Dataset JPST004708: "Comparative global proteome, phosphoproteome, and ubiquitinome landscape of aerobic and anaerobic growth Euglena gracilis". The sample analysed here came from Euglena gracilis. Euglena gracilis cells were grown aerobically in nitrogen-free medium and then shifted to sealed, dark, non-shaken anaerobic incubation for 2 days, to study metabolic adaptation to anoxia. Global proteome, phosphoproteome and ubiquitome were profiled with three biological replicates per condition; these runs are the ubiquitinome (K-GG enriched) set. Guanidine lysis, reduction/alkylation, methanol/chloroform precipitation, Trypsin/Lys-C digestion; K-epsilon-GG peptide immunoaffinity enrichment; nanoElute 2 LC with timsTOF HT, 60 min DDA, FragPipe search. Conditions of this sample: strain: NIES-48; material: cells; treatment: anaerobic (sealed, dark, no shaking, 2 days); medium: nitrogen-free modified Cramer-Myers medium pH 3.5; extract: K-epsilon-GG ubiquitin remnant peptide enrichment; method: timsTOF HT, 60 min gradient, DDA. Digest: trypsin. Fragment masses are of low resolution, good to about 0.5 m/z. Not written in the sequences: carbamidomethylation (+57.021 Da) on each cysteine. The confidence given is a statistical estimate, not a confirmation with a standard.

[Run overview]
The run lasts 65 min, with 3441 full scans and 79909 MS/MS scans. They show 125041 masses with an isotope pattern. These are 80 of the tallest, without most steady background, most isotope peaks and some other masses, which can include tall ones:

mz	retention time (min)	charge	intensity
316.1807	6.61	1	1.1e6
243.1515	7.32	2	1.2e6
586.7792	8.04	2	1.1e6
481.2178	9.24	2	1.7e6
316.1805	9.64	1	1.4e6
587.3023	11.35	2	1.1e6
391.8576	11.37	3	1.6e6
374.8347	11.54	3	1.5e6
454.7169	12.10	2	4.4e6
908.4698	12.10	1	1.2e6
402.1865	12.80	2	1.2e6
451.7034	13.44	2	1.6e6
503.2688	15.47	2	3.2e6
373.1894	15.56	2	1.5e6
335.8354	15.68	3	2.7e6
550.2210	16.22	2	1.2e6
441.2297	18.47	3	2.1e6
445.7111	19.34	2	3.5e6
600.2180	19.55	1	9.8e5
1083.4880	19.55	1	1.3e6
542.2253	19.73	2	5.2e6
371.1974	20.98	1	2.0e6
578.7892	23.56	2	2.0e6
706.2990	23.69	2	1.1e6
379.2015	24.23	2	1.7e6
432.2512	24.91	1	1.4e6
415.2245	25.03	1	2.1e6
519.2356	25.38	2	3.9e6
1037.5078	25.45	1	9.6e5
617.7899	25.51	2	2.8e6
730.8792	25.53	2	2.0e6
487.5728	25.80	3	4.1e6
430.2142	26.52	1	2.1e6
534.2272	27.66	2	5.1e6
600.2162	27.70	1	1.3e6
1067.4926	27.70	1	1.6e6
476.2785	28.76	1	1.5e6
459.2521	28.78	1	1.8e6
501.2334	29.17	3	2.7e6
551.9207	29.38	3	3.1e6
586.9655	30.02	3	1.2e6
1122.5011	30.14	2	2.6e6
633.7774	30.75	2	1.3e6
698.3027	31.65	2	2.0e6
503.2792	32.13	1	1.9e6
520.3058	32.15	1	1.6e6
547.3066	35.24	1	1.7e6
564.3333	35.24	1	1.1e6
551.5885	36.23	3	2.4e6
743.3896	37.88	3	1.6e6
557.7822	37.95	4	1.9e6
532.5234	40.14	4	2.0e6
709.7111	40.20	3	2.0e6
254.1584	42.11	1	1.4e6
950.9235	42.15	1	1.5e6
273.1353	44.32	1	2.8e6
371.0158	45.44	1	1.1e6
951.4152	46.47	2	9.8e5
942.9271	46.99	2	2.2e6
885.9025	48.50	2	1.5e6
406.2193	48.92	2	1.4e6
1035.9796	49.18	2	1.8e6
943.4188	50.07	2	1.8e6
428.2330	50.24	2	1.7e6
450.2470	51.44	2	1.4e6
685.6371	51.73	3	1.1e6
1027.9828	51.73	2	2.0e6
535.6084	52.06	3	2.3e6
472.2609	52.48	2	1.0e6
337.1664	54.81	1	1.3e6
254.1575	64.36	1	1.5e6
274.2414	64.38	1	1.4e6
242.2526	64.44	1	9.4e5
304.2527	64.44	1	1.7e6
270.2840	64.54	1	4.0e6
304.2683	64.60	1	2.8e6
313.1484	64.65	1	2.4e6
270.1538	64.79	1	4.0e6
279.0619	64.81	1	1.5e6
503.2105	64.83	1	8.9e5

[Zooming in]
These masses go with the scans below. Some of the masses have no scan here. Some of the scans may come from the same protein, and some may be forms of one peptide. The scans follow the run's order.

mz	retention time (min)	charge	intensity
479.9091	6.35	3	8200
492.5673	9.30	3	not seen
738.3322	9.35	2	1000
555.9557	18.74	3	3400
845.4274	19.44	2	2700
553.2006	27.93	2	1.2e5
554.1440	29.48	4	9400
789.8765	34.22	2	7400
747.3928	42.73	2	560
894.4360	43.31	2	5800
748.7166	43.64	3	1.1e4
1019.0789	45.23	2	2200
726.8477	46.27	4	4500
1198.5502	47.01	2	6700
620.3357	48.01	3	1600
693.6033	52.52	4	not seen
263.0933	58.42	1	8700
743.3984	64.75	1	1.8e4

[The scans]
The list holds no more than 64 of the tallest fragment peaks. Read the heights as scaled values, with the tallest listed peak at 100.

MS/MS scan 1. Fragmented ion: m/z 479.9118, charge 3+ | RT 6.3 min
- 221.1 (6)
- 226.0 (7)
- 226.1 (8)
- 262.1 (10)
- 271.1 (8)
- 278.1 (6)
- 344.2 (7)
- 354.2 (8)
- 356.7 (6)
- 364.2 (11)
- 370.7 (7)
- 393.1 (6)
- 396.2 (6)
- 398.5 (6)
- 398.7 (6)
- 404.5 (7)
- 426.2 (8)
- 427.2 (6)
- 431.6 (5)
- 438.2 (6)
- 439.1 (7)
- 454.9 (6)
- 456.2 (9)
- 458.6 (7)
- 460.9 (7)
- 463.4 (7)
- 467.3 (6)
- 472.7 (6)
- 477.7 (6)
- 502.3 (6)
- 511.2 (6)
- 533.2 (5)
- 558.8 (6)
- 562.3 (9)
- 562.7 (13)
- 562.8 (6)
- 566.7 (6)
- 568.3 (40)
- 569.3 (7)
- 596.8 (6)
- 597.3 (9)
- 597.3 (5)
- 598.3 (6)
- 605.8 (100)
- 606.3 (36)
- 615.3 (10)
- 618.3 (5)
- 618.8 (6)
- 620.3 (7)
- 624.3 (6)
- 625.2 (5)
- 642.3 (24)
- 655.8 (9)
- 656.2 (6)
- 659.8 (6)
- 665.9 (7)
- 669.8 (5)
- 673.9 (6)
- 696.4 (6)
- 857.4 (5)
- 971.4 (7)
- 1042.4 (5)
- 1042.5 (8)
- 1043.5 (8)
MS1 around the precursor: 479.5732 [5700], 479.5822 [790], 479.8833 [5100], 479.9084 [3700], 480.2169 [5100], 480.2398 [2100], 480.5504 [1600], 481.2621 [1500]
Candidate peptides:
* KVPAANSQWHGDK (0.99)
From: dihydrolipoyllysine-residue acetyltransferase (Q6KCM0, Euglena gracilis)
Ion assignments:
| m/z | ion |
|---|---|
| 605.8 | y11^2 |
| 642.3 | y5 |
| 262.1 | y2 |
| 456.2 | y4 |
| 655.8 | y12^2 |
| 597.3 | y11-17^2 or y11-18^2 |
| 1042.5 | y9 |
| 971.4 | y8 |
| 439.1 | y4-17 |
| 396.2 | b4 |
| 624.3 | y5-18 |
| 467.3 | b5 |
| 438.2 | y4-18 |
| 857.4 | y7 |

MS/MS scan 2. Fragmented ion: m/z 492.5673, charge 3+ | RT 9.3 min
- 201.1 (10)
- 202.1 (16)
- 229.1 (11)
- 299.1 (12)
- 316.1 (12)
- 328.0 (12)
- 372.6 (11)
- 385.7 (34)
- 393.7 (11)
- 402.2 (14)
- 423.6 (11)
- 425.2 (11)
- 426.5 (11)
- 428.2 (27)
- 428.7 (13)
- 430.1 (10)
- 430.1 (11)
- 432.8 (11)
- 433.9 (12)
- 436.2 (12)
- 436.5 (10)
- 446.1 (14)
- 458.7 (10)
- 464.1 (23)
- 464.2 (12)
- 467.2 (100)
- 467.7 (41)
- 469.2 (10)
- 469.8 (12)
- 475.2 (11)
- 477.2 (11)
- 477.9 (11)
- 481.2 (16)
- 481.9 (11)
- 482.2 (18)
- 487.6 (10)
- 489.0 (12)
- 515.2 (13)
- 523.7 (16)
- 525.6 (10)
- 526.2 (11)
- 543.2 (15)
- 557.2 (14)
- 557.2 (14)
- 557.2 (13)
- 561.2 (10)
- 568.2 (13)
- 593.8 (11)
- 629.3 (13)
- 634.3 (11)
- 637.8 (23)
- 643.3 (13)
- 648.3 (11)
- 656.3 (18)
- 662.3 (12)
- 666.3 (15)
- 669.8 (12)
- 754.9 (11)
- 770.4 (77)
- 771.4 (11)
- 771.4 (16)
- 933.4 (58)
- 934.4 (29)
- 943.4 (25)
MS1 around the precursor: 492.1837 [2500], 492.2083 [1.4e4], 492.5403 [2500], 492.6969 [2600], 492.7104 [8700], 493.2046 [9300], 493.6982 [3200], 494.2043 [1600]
Candidate peptides:
* SNNNIYNVEHSGK (0.99)
From: Cytochrome f, chloroplastic (petA, Q8GZR2, Euglena gracilis)
Ion assignments:
| m/z | ion |
|---|---|
| 467.2 | y8^2 |
| 770.4 | y7 |
| 933.4 | y8 |
| 385.7 | y7^2 |
| 934.4 | y8 isotope |
| 428.2 | y4 |
| 637.8 | y11^2 |
| 656.3 | y6 |
| 202.1 | b2 |
| 523.7 | y9^2 |
| 543.2 | b5 |
| 557.2 | y5 |
| 316.1 | b3 |
| 299.1 | b3-17 |
| 771.4 | y7 isotope |
| 430.1 | b4 |
| 526.2 | b5-17 |

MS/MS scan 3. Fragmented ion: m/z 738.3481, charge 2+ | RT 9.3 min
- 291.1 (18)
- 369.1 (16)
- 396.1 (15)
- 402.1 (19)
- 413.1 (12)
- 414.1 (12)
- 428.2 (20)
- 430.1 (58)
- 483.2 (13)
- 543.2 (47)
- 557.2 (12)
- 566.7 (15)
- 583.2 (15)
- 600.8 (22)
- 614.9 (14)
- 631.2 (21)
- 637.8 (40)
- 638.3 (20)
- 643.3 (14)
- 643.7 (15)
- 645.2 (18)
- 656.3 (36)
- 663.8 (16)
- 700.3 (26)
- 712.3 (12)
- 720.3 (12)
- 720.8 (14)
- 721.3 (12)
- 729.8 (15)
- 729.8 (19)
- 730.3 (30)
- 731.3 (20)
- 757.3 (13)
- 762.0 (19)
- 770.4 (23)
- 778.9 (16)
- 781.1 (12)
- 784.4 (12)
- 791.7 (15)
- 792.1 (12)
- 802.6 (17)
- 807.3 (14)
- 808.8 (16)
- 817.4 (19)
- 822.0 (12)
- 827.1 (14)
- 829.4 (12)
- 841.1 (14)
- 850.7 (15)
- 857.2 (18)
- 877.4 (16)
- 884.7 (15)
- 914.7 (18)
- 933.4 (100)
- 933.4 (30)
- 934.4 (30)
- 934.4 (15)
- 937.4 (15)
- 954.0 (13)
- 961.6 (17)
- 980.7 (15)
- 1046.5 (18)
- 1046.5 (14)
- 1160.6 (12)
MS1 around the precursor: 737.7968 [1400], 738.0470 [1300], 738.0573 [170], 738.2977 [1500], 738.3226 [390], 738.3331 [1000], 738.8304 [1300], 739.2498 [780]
Same neutral mass as scan 2, in a different charge state and at about the same time. The peaks in common include that scan's b4, b5, y4, y5, y6, y7, y8 and y11^2.
Candidate peptides:
* SNNNIYNVEHSGK (0.99)
From: Cytochrome f, chloroplastic (petA, Q8GZR2, Euglena gracilis)
Ion assignments:
| m/z | ion |
|---|---|
| 933.4 | y8 |
| 430.1 | b4 |
| 543.2 | b5 |
| 637.8 | y11^2 |
| 656.3 | y6 |
| 770.4 | y7 |
| 428.2 | y4 |
| 402.1 | a4 |
| 291.1 | y3 |
| 1046.5 | y9 |
| 1160.6 | y10 |
| 557.2 | y5 |
| 413.1 | b4-17 |

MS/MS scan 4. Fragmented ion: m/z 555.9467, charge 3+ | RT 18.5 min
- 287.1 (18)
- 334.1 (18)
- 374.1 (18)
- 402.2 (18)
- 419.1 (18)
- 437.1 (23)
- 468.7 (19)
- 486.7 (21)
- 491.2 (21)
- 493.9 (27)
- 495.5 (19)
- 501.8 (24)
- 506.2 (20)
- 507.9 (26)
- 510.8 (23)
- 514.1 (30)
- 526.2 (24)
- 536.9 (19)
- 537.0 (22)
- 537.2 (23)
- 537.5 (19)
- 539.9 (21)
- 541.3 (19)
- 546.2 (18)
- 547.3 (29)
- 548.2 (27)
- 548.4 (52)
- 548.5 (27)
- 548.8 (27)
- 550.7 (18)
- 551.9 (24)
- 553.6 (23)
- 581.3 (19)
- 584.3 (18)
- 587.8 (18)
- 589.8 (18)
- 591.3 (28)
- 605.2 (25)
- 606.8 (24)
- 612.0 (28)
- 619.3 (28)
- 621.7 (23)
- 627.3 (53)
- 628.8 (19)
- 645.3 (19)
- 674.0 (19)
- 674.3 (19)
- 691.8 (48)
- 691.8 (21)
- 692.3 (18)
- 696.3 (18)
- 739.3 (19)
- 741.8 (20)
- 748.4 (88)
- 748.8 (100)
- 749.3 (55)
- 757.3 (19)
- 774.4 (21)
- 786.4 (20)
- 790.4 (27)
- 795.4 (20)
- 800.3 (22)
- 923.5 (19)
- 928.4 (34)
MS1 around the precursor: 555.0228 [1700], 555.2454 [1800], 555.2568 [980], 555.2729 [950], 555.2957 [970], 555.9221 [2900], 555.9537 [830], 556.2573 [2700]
Candidate peptides:
* GLLESHTGPFTGQGHK (0.99)
From: Photosystem I P700 chlorophyll a apoprotein A1 (psaA, P19430, Euglena gracilis)
Ion assignments:
| m/z | ion |
|---|---|
| 748.8 | y14^2 |
| 627.3 | y6 |
| 691.8 | y13^2 or b14^2 |
| 928.4 | y9 |
| 526.2 | y5 |
| 774.4 | y7 |
| 795.4 | b8 |

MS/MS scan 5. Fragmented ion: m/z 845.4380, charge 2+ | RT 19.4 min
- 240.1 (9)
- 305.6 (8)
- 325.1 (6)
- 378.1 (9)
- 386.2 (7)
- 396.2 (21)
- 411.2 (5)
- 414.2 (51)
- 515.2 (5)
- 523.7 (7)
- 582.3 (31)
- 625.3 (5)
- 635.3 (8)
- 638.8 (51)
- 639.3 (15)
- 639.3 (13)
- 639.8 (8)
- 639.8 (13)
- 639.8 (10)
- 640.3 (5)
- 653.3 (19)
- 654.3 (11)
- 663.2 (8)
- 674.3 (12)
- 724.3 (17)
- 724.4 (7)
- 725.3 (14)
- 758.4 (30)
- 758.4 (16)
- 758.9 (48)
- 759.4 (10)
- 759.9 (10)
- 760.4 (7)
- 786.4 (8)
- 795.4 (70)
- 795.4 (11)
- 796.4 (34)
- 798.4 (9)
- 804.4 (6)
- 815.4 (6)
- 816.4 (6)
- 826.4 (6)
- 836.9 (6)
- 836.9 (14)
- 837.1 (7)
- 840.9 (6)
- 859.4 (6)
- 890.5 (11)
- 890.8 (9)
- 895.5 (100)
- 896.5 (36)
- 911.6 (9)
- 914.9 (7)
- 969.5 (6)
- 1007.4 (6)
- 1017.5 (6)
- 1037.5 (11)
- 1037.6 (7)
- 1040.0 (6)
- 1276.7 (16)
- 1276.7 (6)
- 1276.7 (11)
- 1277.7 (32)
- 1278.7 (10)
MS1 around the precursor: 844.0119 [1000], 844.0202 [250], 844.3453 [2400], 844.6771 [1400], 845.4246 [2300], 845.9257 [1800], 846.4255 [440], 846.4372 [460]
Candidate peptides:
* SSPAAPAAAAPPSEAPAVK (0.99)
From: dihydrolipoyllysine-residue acetyltransferase (Q6KCM0, Euglena gracilis)
Ion assignments:
| m/z | ion |
|---|---|
| 895.5 | y9 |
| 795.4 | b10 |
| 414.2 | b5 or y4 |
| 638.8 | y14^2 |
| 758.9 | y17^2 |
| 896.5 | y9 isotope |
| 582.3 | b7 |
| 396.2 | b5-18 |
| 653.3 | b8 |
| 724.3 | b9 |
| 1276.7 | y14 |
| 674.3 | y15^2 |
| 1037.5 | y11 |
| 798.4 | y8 |
| 635.3 | b8-18 |
| 386.2 | a5 |
| 325.1 | b4-18 |
| 625.3 | a8 |

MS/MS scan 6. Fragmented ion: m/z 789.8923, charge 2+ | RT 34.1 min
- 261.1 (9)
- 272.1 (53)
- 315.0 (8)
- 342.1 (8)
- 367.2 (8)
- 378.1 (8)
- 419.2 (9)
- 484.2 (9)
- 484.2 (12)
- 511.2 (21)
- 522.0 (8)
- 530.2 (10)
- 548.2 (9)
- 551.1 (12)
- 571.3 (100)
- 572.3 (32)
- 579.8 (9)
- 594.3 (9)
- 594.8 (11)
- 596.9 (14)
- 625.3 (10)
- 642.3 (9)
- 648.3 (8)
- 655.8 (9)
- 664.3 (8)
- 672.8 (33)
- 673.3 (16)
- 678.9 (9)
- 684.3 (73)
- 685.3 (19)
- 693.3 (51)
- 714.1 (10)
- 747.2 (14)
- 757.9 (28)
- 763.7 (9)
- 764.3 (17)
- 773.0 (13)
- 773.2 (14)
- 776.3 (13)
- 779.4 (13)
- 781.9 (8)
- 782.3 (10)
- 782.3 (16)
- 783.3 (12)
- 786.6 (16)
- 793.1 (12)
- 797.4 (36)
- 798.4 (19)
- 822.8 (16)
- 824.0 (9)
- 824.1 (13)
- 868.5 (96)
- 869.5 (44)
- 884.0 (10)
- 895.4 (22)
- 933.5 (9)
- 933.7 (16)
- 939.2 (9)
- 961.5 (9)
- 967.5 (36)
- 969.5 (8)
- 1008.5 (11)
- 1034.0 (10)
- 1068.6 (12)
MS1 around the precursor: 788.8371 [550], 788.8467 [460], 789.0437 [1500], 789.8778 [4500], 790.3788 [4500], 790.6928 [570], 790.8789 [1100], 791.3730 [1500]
Candidate peptides:
* YAEM(ox)TVALLSPDPR (0.99)
From: Cytochrome f, chloroplastic (petA, Q8GZR2, Euglena gracilis)
Ion assignments:
| m/z | ion |
|---|---|
| 571.3 | y5 |
| 868.5 | y8 |
| 684.3 | y6 |
| 272.1 | y2 |
| 693.3 | b6-18 |
| 869.5 | y8 isotope |
| 797.4 | y7 |
| 967.5 | y9 |
| 672.8 | y12^2 |
| 572.3 | y5 isotope |
| 895.4 | b8 |
| 511.2 | b4 |
| 685.3 | y6 isotope |
| 798.4 | y7 isotope |
| 764.3 | b7-18 |
| 782.3 | b7 |
| 779.4 | y7-18 |
| 484.2 | y4 |
| 1068.6 | y10 |
| 1008.5 | b9 |
| 594.3 | b5-18 |

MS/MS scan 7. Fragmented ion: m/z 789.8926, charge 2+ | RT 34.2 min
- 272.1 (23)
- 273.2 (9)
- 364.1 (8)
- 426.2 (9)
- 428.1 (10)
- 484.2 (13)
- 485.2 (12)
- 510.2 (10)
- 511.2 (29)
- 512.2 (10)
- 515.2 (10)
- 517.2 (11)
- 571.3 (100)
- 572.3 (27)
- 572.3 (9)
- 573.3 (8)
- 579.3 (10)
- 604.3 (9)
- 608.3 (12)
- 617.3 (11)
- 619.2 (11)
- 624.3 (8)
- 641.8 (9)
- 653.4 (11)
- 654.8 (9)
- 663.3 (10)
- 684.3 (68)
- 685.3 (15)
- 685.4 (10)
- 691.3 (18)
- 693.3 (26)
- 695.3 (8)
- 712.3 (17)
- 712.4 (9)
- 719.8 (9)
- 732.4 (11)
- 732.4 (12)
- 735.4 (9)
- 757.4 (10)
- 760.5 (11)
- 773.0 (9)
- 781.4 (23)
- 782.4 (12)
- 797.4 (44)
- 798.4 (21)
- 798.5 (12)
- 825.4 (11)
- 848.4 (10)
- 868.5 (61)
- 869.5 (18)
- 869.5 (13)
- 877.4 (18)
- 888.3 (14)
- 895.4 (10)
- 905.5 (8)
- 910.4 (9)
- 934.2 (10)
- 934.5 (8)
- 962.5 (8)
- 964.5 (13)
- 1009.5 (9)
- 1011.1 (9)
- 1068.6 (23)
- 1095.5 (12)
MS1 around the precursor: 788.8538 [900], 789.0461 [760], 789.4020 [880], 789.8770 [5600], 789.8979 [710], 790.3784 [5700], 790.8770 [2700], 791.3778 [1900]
Same precursor as scan 6 and at about the same time. Shared peaks include scan 6's b8, y2, y4, y5, y6, y7, y8 and y10.
Candidate peptides:
* YAEM(ox)TVALLSPDPR (0.99)
From: Cytochrome f, chloroplastic (petA, Q8GZR2, Euglena gracilis)
Ion assignments:
| m/z | ion |
|---|---|
| 571.3 | y5 |
| 684.3 | y6 |
| 868.5 | y8 |
| 797.4 | y7 |
| 511.2 | b4 |
| 572.3 | y5 isotope |
| 693.3 | b6-18 |
| 1068.6 | y10 |
| 272.1 | y2 |
| 798.4 | y7 isotope |
| 869.5 | y8 isotope |
| 877.4 | b8-18 |
| 685.3 | y6 isotope |
| 484.2 | y4 |
| 1095.5 | b10 |
| 608.3 | y11^2 |
| 512.2 | b4 isotope |
| 895.4 | b8 |
| 364.1 | b3 |

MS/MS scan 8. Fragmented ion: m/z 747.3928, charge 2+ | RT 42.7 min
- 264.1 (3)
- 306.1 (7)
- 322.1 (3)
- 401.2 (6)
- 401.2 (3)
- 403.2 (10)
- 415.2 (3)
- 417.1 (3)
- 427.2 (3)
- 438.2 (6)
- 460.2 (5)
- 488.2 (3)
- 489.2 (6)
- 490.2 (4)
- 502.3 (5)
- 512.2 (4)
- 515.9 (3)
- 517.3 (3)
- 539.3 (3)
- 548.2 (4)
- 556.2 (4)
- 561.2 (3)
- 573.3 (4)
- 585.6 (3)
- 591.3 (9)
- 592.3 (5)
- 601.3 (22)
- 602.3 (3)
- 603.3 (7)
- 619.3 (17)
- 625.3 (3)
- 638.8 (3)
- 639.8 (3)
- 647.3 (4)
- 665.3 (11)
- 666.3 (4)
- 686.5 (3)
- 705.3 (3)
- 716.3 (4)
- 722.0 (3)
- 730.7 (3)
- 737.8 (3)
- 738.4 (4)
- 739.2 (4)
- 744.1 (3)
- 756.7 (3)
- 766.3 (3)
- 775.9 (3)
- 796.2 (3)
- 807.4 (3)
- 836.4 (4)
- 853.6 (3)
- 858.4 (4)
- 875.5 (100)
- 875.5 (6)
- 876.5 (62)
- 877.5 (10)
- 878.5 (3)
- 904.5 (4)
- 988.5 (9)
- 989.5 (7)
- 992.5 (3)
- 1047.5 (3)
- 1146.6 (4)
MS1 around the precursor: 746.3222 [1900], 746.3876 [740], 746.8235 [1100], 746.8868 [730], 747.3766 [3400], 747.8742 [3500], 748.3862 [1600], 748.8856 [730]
Candidate peptides:
* AEFGTLPIYVGGNR (0.99)
From: Cytochrome f, chloroplastic (petA, Q8GZR2, Euglena gracilis)
Ion assignments:
| m/z | ion |
|---|---|
| 875.5 | y8 |
| 601.3 | b6-18 |
| 619.3 | b6 |
| 665.3 | y6 |
| 403.2 | y4 |
| 591.3 | a6 |
| 988.5 | y9 |
| 989.5 | y9 isotope |
| 502.3 | y5 |
| 666.3 | y6 isotope |
| 858.4 | y8-17 |
| 1146.6 | y11 |
| 716.3 | b7 |
| 992.5 | b9 |
| 488.2 | b5-18 |

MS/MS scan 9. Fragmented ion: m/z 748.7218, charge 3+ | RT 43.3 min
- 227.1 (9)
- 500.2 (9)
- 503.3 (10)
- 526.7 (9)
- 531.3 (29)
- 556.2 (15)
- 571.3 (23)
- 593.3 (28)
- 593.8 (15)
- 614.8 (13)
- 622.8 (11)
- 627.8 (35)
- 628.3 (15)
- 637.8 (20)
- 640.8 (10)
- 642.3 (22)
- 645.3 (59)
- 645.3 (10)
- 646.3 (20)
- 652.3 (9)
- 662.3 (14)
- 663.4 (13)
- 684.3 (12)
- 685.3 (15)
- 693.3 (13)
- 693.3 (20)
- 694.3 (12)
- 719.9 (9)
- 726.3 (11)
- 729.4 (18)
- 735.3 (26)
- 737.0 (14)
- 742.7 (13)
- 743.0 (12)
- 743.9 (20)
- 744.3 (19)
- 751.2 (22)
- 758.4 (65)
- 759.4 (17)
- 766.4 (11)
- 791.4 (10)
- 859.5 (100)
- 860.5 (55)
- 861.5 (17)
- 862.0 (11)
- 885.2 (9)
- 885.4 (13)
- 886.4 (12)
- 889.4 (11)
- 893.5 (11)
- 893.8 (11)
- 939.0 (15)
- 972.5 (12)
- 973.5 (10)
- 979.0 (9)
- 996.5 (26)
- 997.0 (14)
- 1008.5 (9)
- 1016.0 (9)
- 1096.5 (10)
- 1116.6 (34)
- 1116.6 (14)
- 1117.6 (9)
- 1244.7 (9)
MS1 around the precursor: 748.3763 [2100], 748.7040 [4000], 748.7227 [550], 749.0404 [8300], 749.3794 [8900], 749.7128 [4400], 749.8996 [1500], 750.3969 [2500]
Candidate peptides:
* VSHITGGNFSQGSLTINGWLR (0.99)
From: Photosystem I P700 chlorophyll a apoprotein A1 (psaA, P19430, Euglena gracilis)
Ion assignments:
| m/z | ion |
|---|---|
| 859.5 | y7 |
| 758.4 | y6 |
| 645.3 | y5 |
| 860.5 | y7 isotope |
| 627.8 | b13-18^2 |
| 1116.6 | y10 |
| 531.3 | y4 |
| 593.3 | b12^2 |
| 693.3 | b14^2 |
| 743.9 | b15^2 |
| 759.4 | y6 isotope |
| 885.4 | a9 |
| 742.7 | parent-18^3 |
| 684.3 | b14-18^2 |
| 972.5 | y8 |
| 766.4 | b8 |
| 622.8 | y11^2 |
| 791.4 | b16-18^2 |
| 979.0 | b19^2 |
| 652.3 | b7 |
| 1244.7 | y11 |

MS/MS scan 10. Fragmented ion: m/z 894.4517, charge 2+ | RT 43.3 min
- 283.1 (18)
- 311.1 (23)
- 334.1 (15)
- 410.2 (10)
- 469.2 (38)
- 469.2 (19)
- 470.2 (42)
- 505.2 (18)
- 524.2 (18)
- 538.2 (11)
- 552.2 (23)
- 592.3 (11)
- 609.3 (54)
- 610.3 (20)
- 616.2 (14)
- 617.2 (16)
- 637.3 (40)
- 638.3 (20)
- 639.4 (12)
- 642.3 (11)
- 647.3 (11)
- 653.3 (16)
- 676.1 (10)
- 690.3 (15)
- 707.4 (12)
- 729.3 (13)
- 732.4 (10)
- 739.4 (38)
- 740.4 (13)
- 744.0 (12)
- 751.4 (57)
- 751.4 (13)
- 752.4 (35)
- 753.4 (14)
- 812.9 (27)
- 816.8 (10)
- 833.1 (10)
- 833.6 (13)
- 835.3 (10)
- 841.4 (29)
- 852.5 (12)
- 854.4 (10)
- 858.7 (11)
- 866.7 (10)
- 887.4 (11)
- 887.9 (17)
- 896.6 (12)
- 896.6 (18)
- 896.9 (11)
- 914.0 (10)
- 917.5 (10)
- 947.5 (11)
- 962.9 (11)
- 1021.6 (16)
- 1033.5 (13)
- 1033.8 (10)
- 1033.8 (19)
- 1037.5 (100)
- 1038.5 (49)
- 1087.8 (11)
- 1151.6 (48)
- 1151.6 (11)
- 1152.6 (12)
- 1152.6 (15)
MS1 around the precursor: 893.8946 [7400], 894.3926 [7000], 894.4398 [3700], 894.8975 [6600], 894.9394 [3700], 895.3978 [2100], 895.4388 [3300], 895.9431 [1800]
Candidate peptides:
* YFVGGLNPVSTTETFR (0.99)
From: Heterogeneous nuclear ribonucleoprotein AB (hnRNPAB, A0AA51UAL6, Euglena gracilis)
Ion assignments:
| m/z | ion |
|---|---|
| 1037.5 | y9 |
| 751.4 | b7 |
| 609.3 | a6 |
| 1038.5 | y9 isotope |
| 1151.6 | y10 |
| 637.3 | b6 |
| 739.4 | y14^2 |
| 841.4 | y7 |
| 812.9 | y15^2 |
| 311.1 | b2 |
| 552.2 | y4 |
| 638.3 | b6 isotope |
| 283.1 | a2 |
| 524.2 | b5 |
| 653.3 | y5 |
| 947.5 | b9 |
| 410.2 | b3 |

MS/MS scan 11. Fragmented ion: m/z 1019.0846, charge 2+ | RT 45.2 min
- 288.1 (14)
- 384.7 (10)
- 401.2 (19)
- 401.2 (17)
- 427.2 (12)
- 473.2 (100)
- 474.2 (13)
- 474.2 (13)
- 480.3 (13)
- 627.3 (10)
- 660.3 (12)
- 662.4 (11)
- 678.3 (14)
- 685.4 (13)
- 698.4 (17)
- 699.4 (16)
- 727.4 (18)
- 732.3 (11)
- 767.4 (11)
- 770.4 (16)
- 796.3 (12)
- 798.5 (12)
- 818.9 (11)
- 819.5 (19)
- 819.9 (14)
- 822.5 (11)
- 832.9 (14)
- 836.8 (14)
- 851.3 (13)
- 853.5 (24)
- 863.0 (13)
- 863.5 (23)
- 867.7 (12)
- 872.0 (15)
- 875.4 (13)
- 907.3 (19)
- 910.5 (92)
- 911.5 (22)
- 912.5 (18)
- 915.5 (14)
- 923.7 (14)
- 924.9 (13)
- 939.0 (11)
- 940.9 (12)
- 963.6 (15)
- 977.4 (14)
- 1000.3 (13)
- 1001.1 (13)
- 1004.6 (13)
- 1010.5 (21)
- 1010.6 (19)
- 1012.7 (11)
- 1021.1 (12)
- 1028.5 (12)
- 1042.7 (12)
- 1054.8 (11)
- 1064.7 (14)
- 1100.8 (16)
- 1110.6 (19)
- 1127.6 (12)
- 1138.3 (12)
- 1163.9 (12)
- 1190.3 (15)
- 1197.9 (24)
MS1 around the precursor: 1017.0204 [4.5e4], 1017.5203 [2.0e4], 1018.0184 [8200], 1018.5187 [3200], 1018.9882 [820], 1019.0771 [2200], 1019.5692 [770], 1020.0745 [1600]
Candidate peptides: not identified

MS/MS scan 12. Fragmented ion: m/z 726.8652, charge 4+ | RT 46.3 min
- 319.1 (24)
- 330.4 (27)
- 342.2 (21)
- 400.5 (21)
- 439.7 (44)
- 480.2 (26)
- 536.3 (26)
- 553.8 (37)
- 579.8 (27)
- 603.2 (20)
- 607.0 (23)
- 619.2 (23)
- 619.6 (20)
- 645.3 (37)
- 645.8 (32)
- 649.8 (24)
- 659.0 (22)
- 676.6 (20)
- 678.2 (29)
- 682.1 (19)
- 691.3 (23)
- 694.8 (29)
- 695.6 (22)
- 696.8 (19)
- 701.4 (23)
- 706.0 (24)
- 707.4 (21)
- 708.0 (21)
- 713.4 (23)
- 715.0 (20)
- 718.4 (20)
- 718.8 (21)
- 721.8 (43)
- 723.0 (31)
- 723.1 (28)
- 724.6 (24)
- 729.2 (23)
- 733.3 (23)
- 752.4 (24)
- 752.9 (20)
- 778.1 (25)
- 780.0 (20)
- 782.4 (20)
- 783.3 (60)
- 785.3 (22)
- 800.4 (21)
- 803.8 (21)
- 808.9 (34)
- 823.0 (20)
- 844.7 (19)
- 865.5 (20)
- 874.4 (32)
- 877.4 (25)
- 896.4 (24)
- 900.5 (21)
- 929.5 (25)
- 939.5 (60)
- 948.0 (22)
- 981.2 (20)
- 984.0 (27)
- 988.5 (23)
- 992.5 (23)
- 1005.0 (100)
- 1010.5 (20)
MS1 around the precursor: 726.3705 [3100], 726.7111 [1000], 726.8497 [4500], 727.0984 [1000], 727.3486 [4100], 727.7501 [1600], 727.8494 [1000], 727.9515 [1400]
Candidate peptides:
* HVLWSCINFGTSNVALIDPYHPAHR (0.99)
From: 60S large subunit ribosomal protein Egr1 variant 2 (A0A7L5NZZ1, Euglena gracilis)
Ion assignments:
| m/z | ion |
|---|---|
| 1005.0 | y18^2 |
| 783.3 | b6 |
| 645.3 | y11^2 |
| 808.9 | b14^2 |
| 874.4 | y16^2 |
| 694.8 | y12^2 |
| 536.3 | b4 |
| 480.2 | y4 |
| 877.4 | y7 |
| 896.4 | b7 |
| 992.5 | y8 |
| 948.0 | y17^2 or b17-18^2 |
| 900.5 | b16^2 |
| 1010.5 | b8 |

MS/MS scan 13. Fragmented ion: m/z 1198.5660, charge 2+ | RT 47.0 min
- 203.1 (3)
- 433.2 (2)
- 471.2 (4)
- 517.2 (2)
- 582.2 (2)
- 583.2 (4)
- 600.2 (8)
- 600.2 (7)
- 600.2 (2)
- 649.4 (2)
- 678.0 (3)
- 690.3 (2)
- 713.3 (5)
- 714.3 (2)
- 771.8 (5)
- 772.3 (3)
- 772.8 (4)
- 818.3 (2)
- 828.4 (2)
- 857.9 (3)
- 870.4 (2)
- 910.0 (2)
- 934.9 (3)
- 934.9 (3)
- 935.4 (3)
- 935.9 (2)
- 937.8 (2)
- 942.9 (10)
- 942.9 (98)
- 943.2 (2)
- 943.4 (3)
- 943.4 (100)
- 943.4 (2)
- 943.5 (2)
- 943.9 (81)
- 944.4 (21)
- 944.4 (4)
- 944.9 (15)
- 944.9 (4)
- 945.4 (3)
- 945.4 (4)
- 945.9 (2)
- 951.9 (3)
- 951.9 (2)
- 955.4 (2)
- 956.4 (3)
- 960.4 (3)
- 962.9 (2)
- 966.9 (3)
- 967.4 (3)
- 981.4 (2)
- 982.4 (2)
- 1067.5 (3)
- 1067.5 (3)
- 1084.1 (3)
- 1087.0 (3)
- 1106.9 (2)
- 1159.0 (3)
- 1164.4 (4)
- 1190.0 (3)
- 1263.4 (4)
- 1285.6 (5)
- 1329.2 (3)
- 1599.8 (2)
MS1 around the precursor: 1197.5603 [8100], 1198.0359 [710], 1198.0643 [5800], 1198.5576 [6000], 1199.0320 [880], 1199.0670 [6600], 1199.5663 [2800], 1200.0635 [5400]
Candidate peptides: unidentified

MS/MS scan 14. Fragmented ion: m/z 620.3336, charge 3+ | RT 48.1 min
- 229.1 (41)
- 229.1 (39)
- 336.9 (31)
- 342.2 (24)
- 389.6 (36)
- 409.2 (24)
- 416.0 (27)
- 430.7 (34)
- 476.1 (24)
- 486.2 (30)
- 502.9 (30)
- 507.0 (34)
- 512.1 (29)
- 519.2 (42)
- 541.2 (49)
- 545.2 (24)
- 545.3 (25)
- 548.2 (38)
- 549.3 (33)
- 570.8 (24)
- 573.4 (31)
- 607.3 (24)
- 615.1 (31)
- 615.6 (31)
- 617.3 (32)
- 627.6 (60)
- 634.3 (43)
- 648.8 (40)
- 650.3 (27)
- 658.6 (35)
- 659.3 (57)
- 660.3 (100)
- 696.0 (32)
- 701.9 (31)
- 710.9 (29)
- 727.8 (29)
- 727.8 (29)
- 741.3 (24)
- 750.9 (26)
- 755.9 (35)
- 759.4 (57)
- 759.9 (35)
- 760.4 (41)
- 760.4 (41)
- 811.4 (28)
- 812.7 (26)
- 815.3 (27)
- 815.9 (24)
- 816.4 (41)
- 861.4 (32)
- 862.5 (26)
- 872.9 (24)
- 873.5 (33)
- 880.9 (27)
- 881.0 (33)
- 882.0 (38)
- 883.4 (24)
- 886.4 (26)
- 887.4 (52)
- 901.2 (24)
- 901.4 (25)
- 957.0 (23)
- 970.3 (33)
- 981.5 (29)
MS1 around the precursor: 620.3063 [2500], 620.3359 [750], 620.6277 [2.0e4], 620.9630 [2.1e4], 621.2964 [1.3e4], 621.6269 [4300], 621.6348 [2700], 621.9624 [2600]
Candidate peptides:
* VEIPHFYLTVDVAVEK (0.99)
From: dihydrolipoyllysine-residue acetyltransferase (Q6KCM0, Euglena gracilis)
Ion assignments:
| m/z | ion |
|---|---|
| 660.3 | y6 |
| 759.4 | y7 |
| 816.4 | y14^2 |
| 229.1 | b2 |
| 759.9 | y13^2 |
| 430.7 | y8^2 |
| 881.0 | y15^2 |
| 981.5 | b8-18 |
| 710.9 | y12^2 |
| 886.4 | b7 |
| 545.3 | y5 |
| 741.3 | y7-18 |
| 342.2 | b3 |

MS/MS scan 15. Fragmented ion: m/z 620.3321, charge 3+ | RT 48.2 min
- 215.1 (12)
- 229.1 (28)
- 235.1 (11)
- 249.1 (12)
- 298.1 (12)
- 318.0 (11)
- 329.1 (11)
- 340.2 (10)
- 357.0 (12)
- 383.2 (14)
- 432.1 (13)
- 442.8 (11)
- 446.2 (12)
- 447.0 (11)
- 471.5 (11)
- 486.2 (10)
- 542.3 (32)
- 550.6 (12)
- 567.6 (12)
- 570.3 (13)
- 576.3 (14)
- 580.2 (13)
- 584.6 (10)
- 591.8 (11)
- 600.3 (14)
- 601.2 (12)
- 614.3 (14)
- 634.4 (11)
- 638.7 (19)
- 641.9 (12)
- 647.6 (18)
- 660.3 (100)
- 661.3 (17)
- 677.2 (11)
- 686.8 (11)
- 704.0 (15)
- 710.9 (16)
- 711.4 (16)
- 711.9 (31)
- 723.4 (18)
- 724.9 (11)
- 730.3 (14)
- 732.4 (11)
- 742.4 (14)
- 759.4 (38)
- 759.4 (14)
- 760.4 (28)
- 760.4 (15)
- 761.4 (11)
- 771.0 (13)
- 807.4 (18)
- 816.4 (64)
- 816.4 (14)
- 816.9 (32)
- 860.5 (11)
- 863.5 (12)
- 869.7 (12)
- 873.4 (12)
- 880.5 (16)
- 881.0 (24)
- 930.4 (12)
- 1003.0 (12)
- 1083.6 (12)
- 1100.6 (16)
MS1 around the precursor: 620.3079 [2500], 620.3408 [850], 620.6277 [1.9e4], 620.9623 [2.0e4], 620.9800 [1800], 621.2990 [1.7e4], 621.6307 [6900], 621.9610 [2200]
Same precursor as scan 14 and at about the same time. Recurring here: scan 14's b2, y6, y7, y12^2, y14^2 and y15^2.
Candidate peptides:
* VEIPHFYLTVDVAVEK (0.99)
From: dihydrolipoyllysine-residue acetyltransferase (Q6KCM0, Euglena gracilis)
Ion assignments:
| m/z | ion |
|---|---|
| 660.3 | y6 |
| 816.4 | y14^2 |
| 759.4 | y7 |
| 542.3 | b9-18^2 or b9-17^2 |
| 229.1 | b2 |
| 881.0 | y15^2 |
| 723.4 | b6 |
| 661.3 | y6 isotope |
| 710.9 | y12^2 |
| 1100.6 | b9 |
| 576.3 | b5 |
| 600.3 | b10^2 |
| 614.3 | parent-18^3 |
| 742.4 | y7-17 |
| 446.2 | y4 |
| 860.5 | y8 |

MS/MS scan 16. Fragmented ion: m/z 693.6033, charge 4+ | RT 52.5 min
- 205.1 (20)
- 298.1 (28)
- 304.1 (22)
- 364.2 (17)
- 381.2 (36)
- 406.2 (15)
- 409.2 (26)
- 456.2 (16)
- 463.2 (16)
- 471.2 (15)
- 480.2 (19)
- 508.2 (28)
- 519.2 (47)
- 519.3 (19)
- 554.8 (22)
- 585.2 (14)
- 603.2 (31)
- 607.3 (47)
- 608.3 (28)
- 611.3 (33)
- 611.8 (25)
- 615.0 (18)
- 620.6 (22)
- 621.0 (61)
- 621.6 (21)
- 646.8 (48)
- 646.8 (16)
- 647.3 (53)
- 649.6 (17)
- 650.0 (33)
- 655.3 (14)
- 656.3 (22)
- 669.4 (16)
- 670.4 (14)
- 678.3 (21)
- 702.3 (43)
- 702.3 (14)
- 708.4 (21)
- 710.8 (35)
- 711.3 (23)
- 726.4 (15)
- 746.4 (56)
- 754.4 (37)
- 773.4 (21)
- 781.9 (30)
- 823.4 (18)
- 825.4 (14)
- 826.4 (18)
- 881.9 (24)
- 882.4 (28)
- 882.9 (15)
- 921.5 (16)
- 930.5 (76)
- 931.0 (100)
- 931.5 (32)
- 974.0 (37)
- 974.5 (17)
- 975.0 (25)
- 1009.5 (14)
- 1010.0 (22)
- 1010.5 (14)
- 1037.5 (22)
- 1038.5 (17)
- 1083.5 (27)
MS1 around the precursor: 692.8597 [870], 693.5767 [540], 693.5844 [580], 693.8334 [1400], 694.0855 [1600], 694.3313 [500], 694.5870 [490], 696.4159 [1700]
Candidate peptides:
* GFGFVVFASPAEAAQAIAPHFHSIDGK (0.99)
From: Heterogeneous nuclear ribonucleoprotein AB (hnRNPAB, A0AA51UAL6, Euglena gracilis)
Ion assignments:
| m/z | ion |
|---|---|
| 931.0 | y18^2 |
| 621.0 | y18^3 |
| 746.4 | y14^2 |
| 646.8 | y12^2 |
| 607.3 | b6 |
| 519.2 | y5 |
| 974.0 | y19^2 |
| 754.4 | b7 |
| 710.8 | y13^2 |
| 611.3 | y11^2 |
| 650.0 | y19^3 |
| 781.9 | y15^2 |
| 882.4 | y17^2 |
| 508.2 | b5 |
| 1083.5 | y21^2 |
| 409.2 | b4 |
| 1010.0 | y20^2 |
| 1037.5 | y9 |
| 554.8 | y10^2 |
| 656.3 | y6 |
| 205.1 | b2 |
| 480.2 | a5 |
| 823.4 | b17-18^2 |
| 1038.5 | y9 isotope |
| 726.4 | a7 |
| 825.4 | b8 |

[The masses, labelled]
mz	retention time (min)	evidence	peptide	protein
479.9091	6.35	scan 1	KVPAANSQWHGDK	dihydrolipoyllysine-residue acetyltransferase (Q6KCM0)
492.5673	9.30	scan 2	SNNNIYNVEHSGK	petA
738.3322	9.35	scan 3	SNNNIYNVEHSGK	petA
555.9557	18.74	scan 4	GLLESHTGPFTGQGHK	psaA
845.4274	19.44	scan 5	SSPAAPAAAAPPSEAPAVK	dihydrolipoyllysine-residue acetyltransferase (Q6KCM0)
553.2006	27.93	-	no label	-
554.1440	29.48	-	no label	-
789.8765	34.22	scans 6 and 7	YAEM(ox)TVALLSPDPR	petA
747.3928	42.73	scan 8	AEFGTLPIYVGGNR	petA
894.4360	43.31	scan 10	YFVGGLNPVSTTETFR	hnRNPAB
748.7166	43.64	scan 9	VSHITGGNFSQGSLTINGWLR	psaA
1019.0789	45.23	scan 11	no label	-
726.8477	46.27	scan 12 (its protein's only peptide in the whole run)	HVLWSCINFGTSNVALIDPYHPAHR	60S large subunit ribosomal protein Egr1 variant 2 (A0A7L5NZZ1) (rests on one peptide)
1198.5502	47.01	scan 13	no label	-
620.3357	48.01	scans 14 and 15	VEIPHFYLTVDVAVEK	dihydrolipoyllysine-residue acetyltransferase (Q6KCM0)
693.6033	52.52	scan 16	GFGFVVFASPAEAAQAIAPHFHSIDGK	hnRNPAB
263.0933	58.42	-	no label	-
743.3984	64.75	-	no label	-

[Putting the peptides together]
- Scans 1, 5, 14 and 15: 3 peptides of dihydrolipoyllysine-residue acetyltransferase (Q6KCM0, Euglena gracilis). These scans cover residues 121-139, 240-255 and 290-302 of its 434 residues.
- Scans 2, 3, 6, 7 and 8: 3 peptides of Cytochrome f, chloroplastic (petA, Q8GZR2, Euglena gracilis). These scans cover residues 334-347, 352-365 and 377-389 of its 496 residues.
- Scans 4 and 9: 2 peptides of Photosystem I P700 chlorophyll a apoprotein A1 (psaA, P19430, Euglena gracilis). These scans cover residues 324-339 and 627-647 of its 751 residues.
- Scans 10 and 16: 2 peptides of Heterogeneous nuclear ribonucleoprotein AB (hnRNPAB, A0AA51UAL6, Euglena gracilis). These scans cover residues 4-19 and 263-289 of its 355 residues.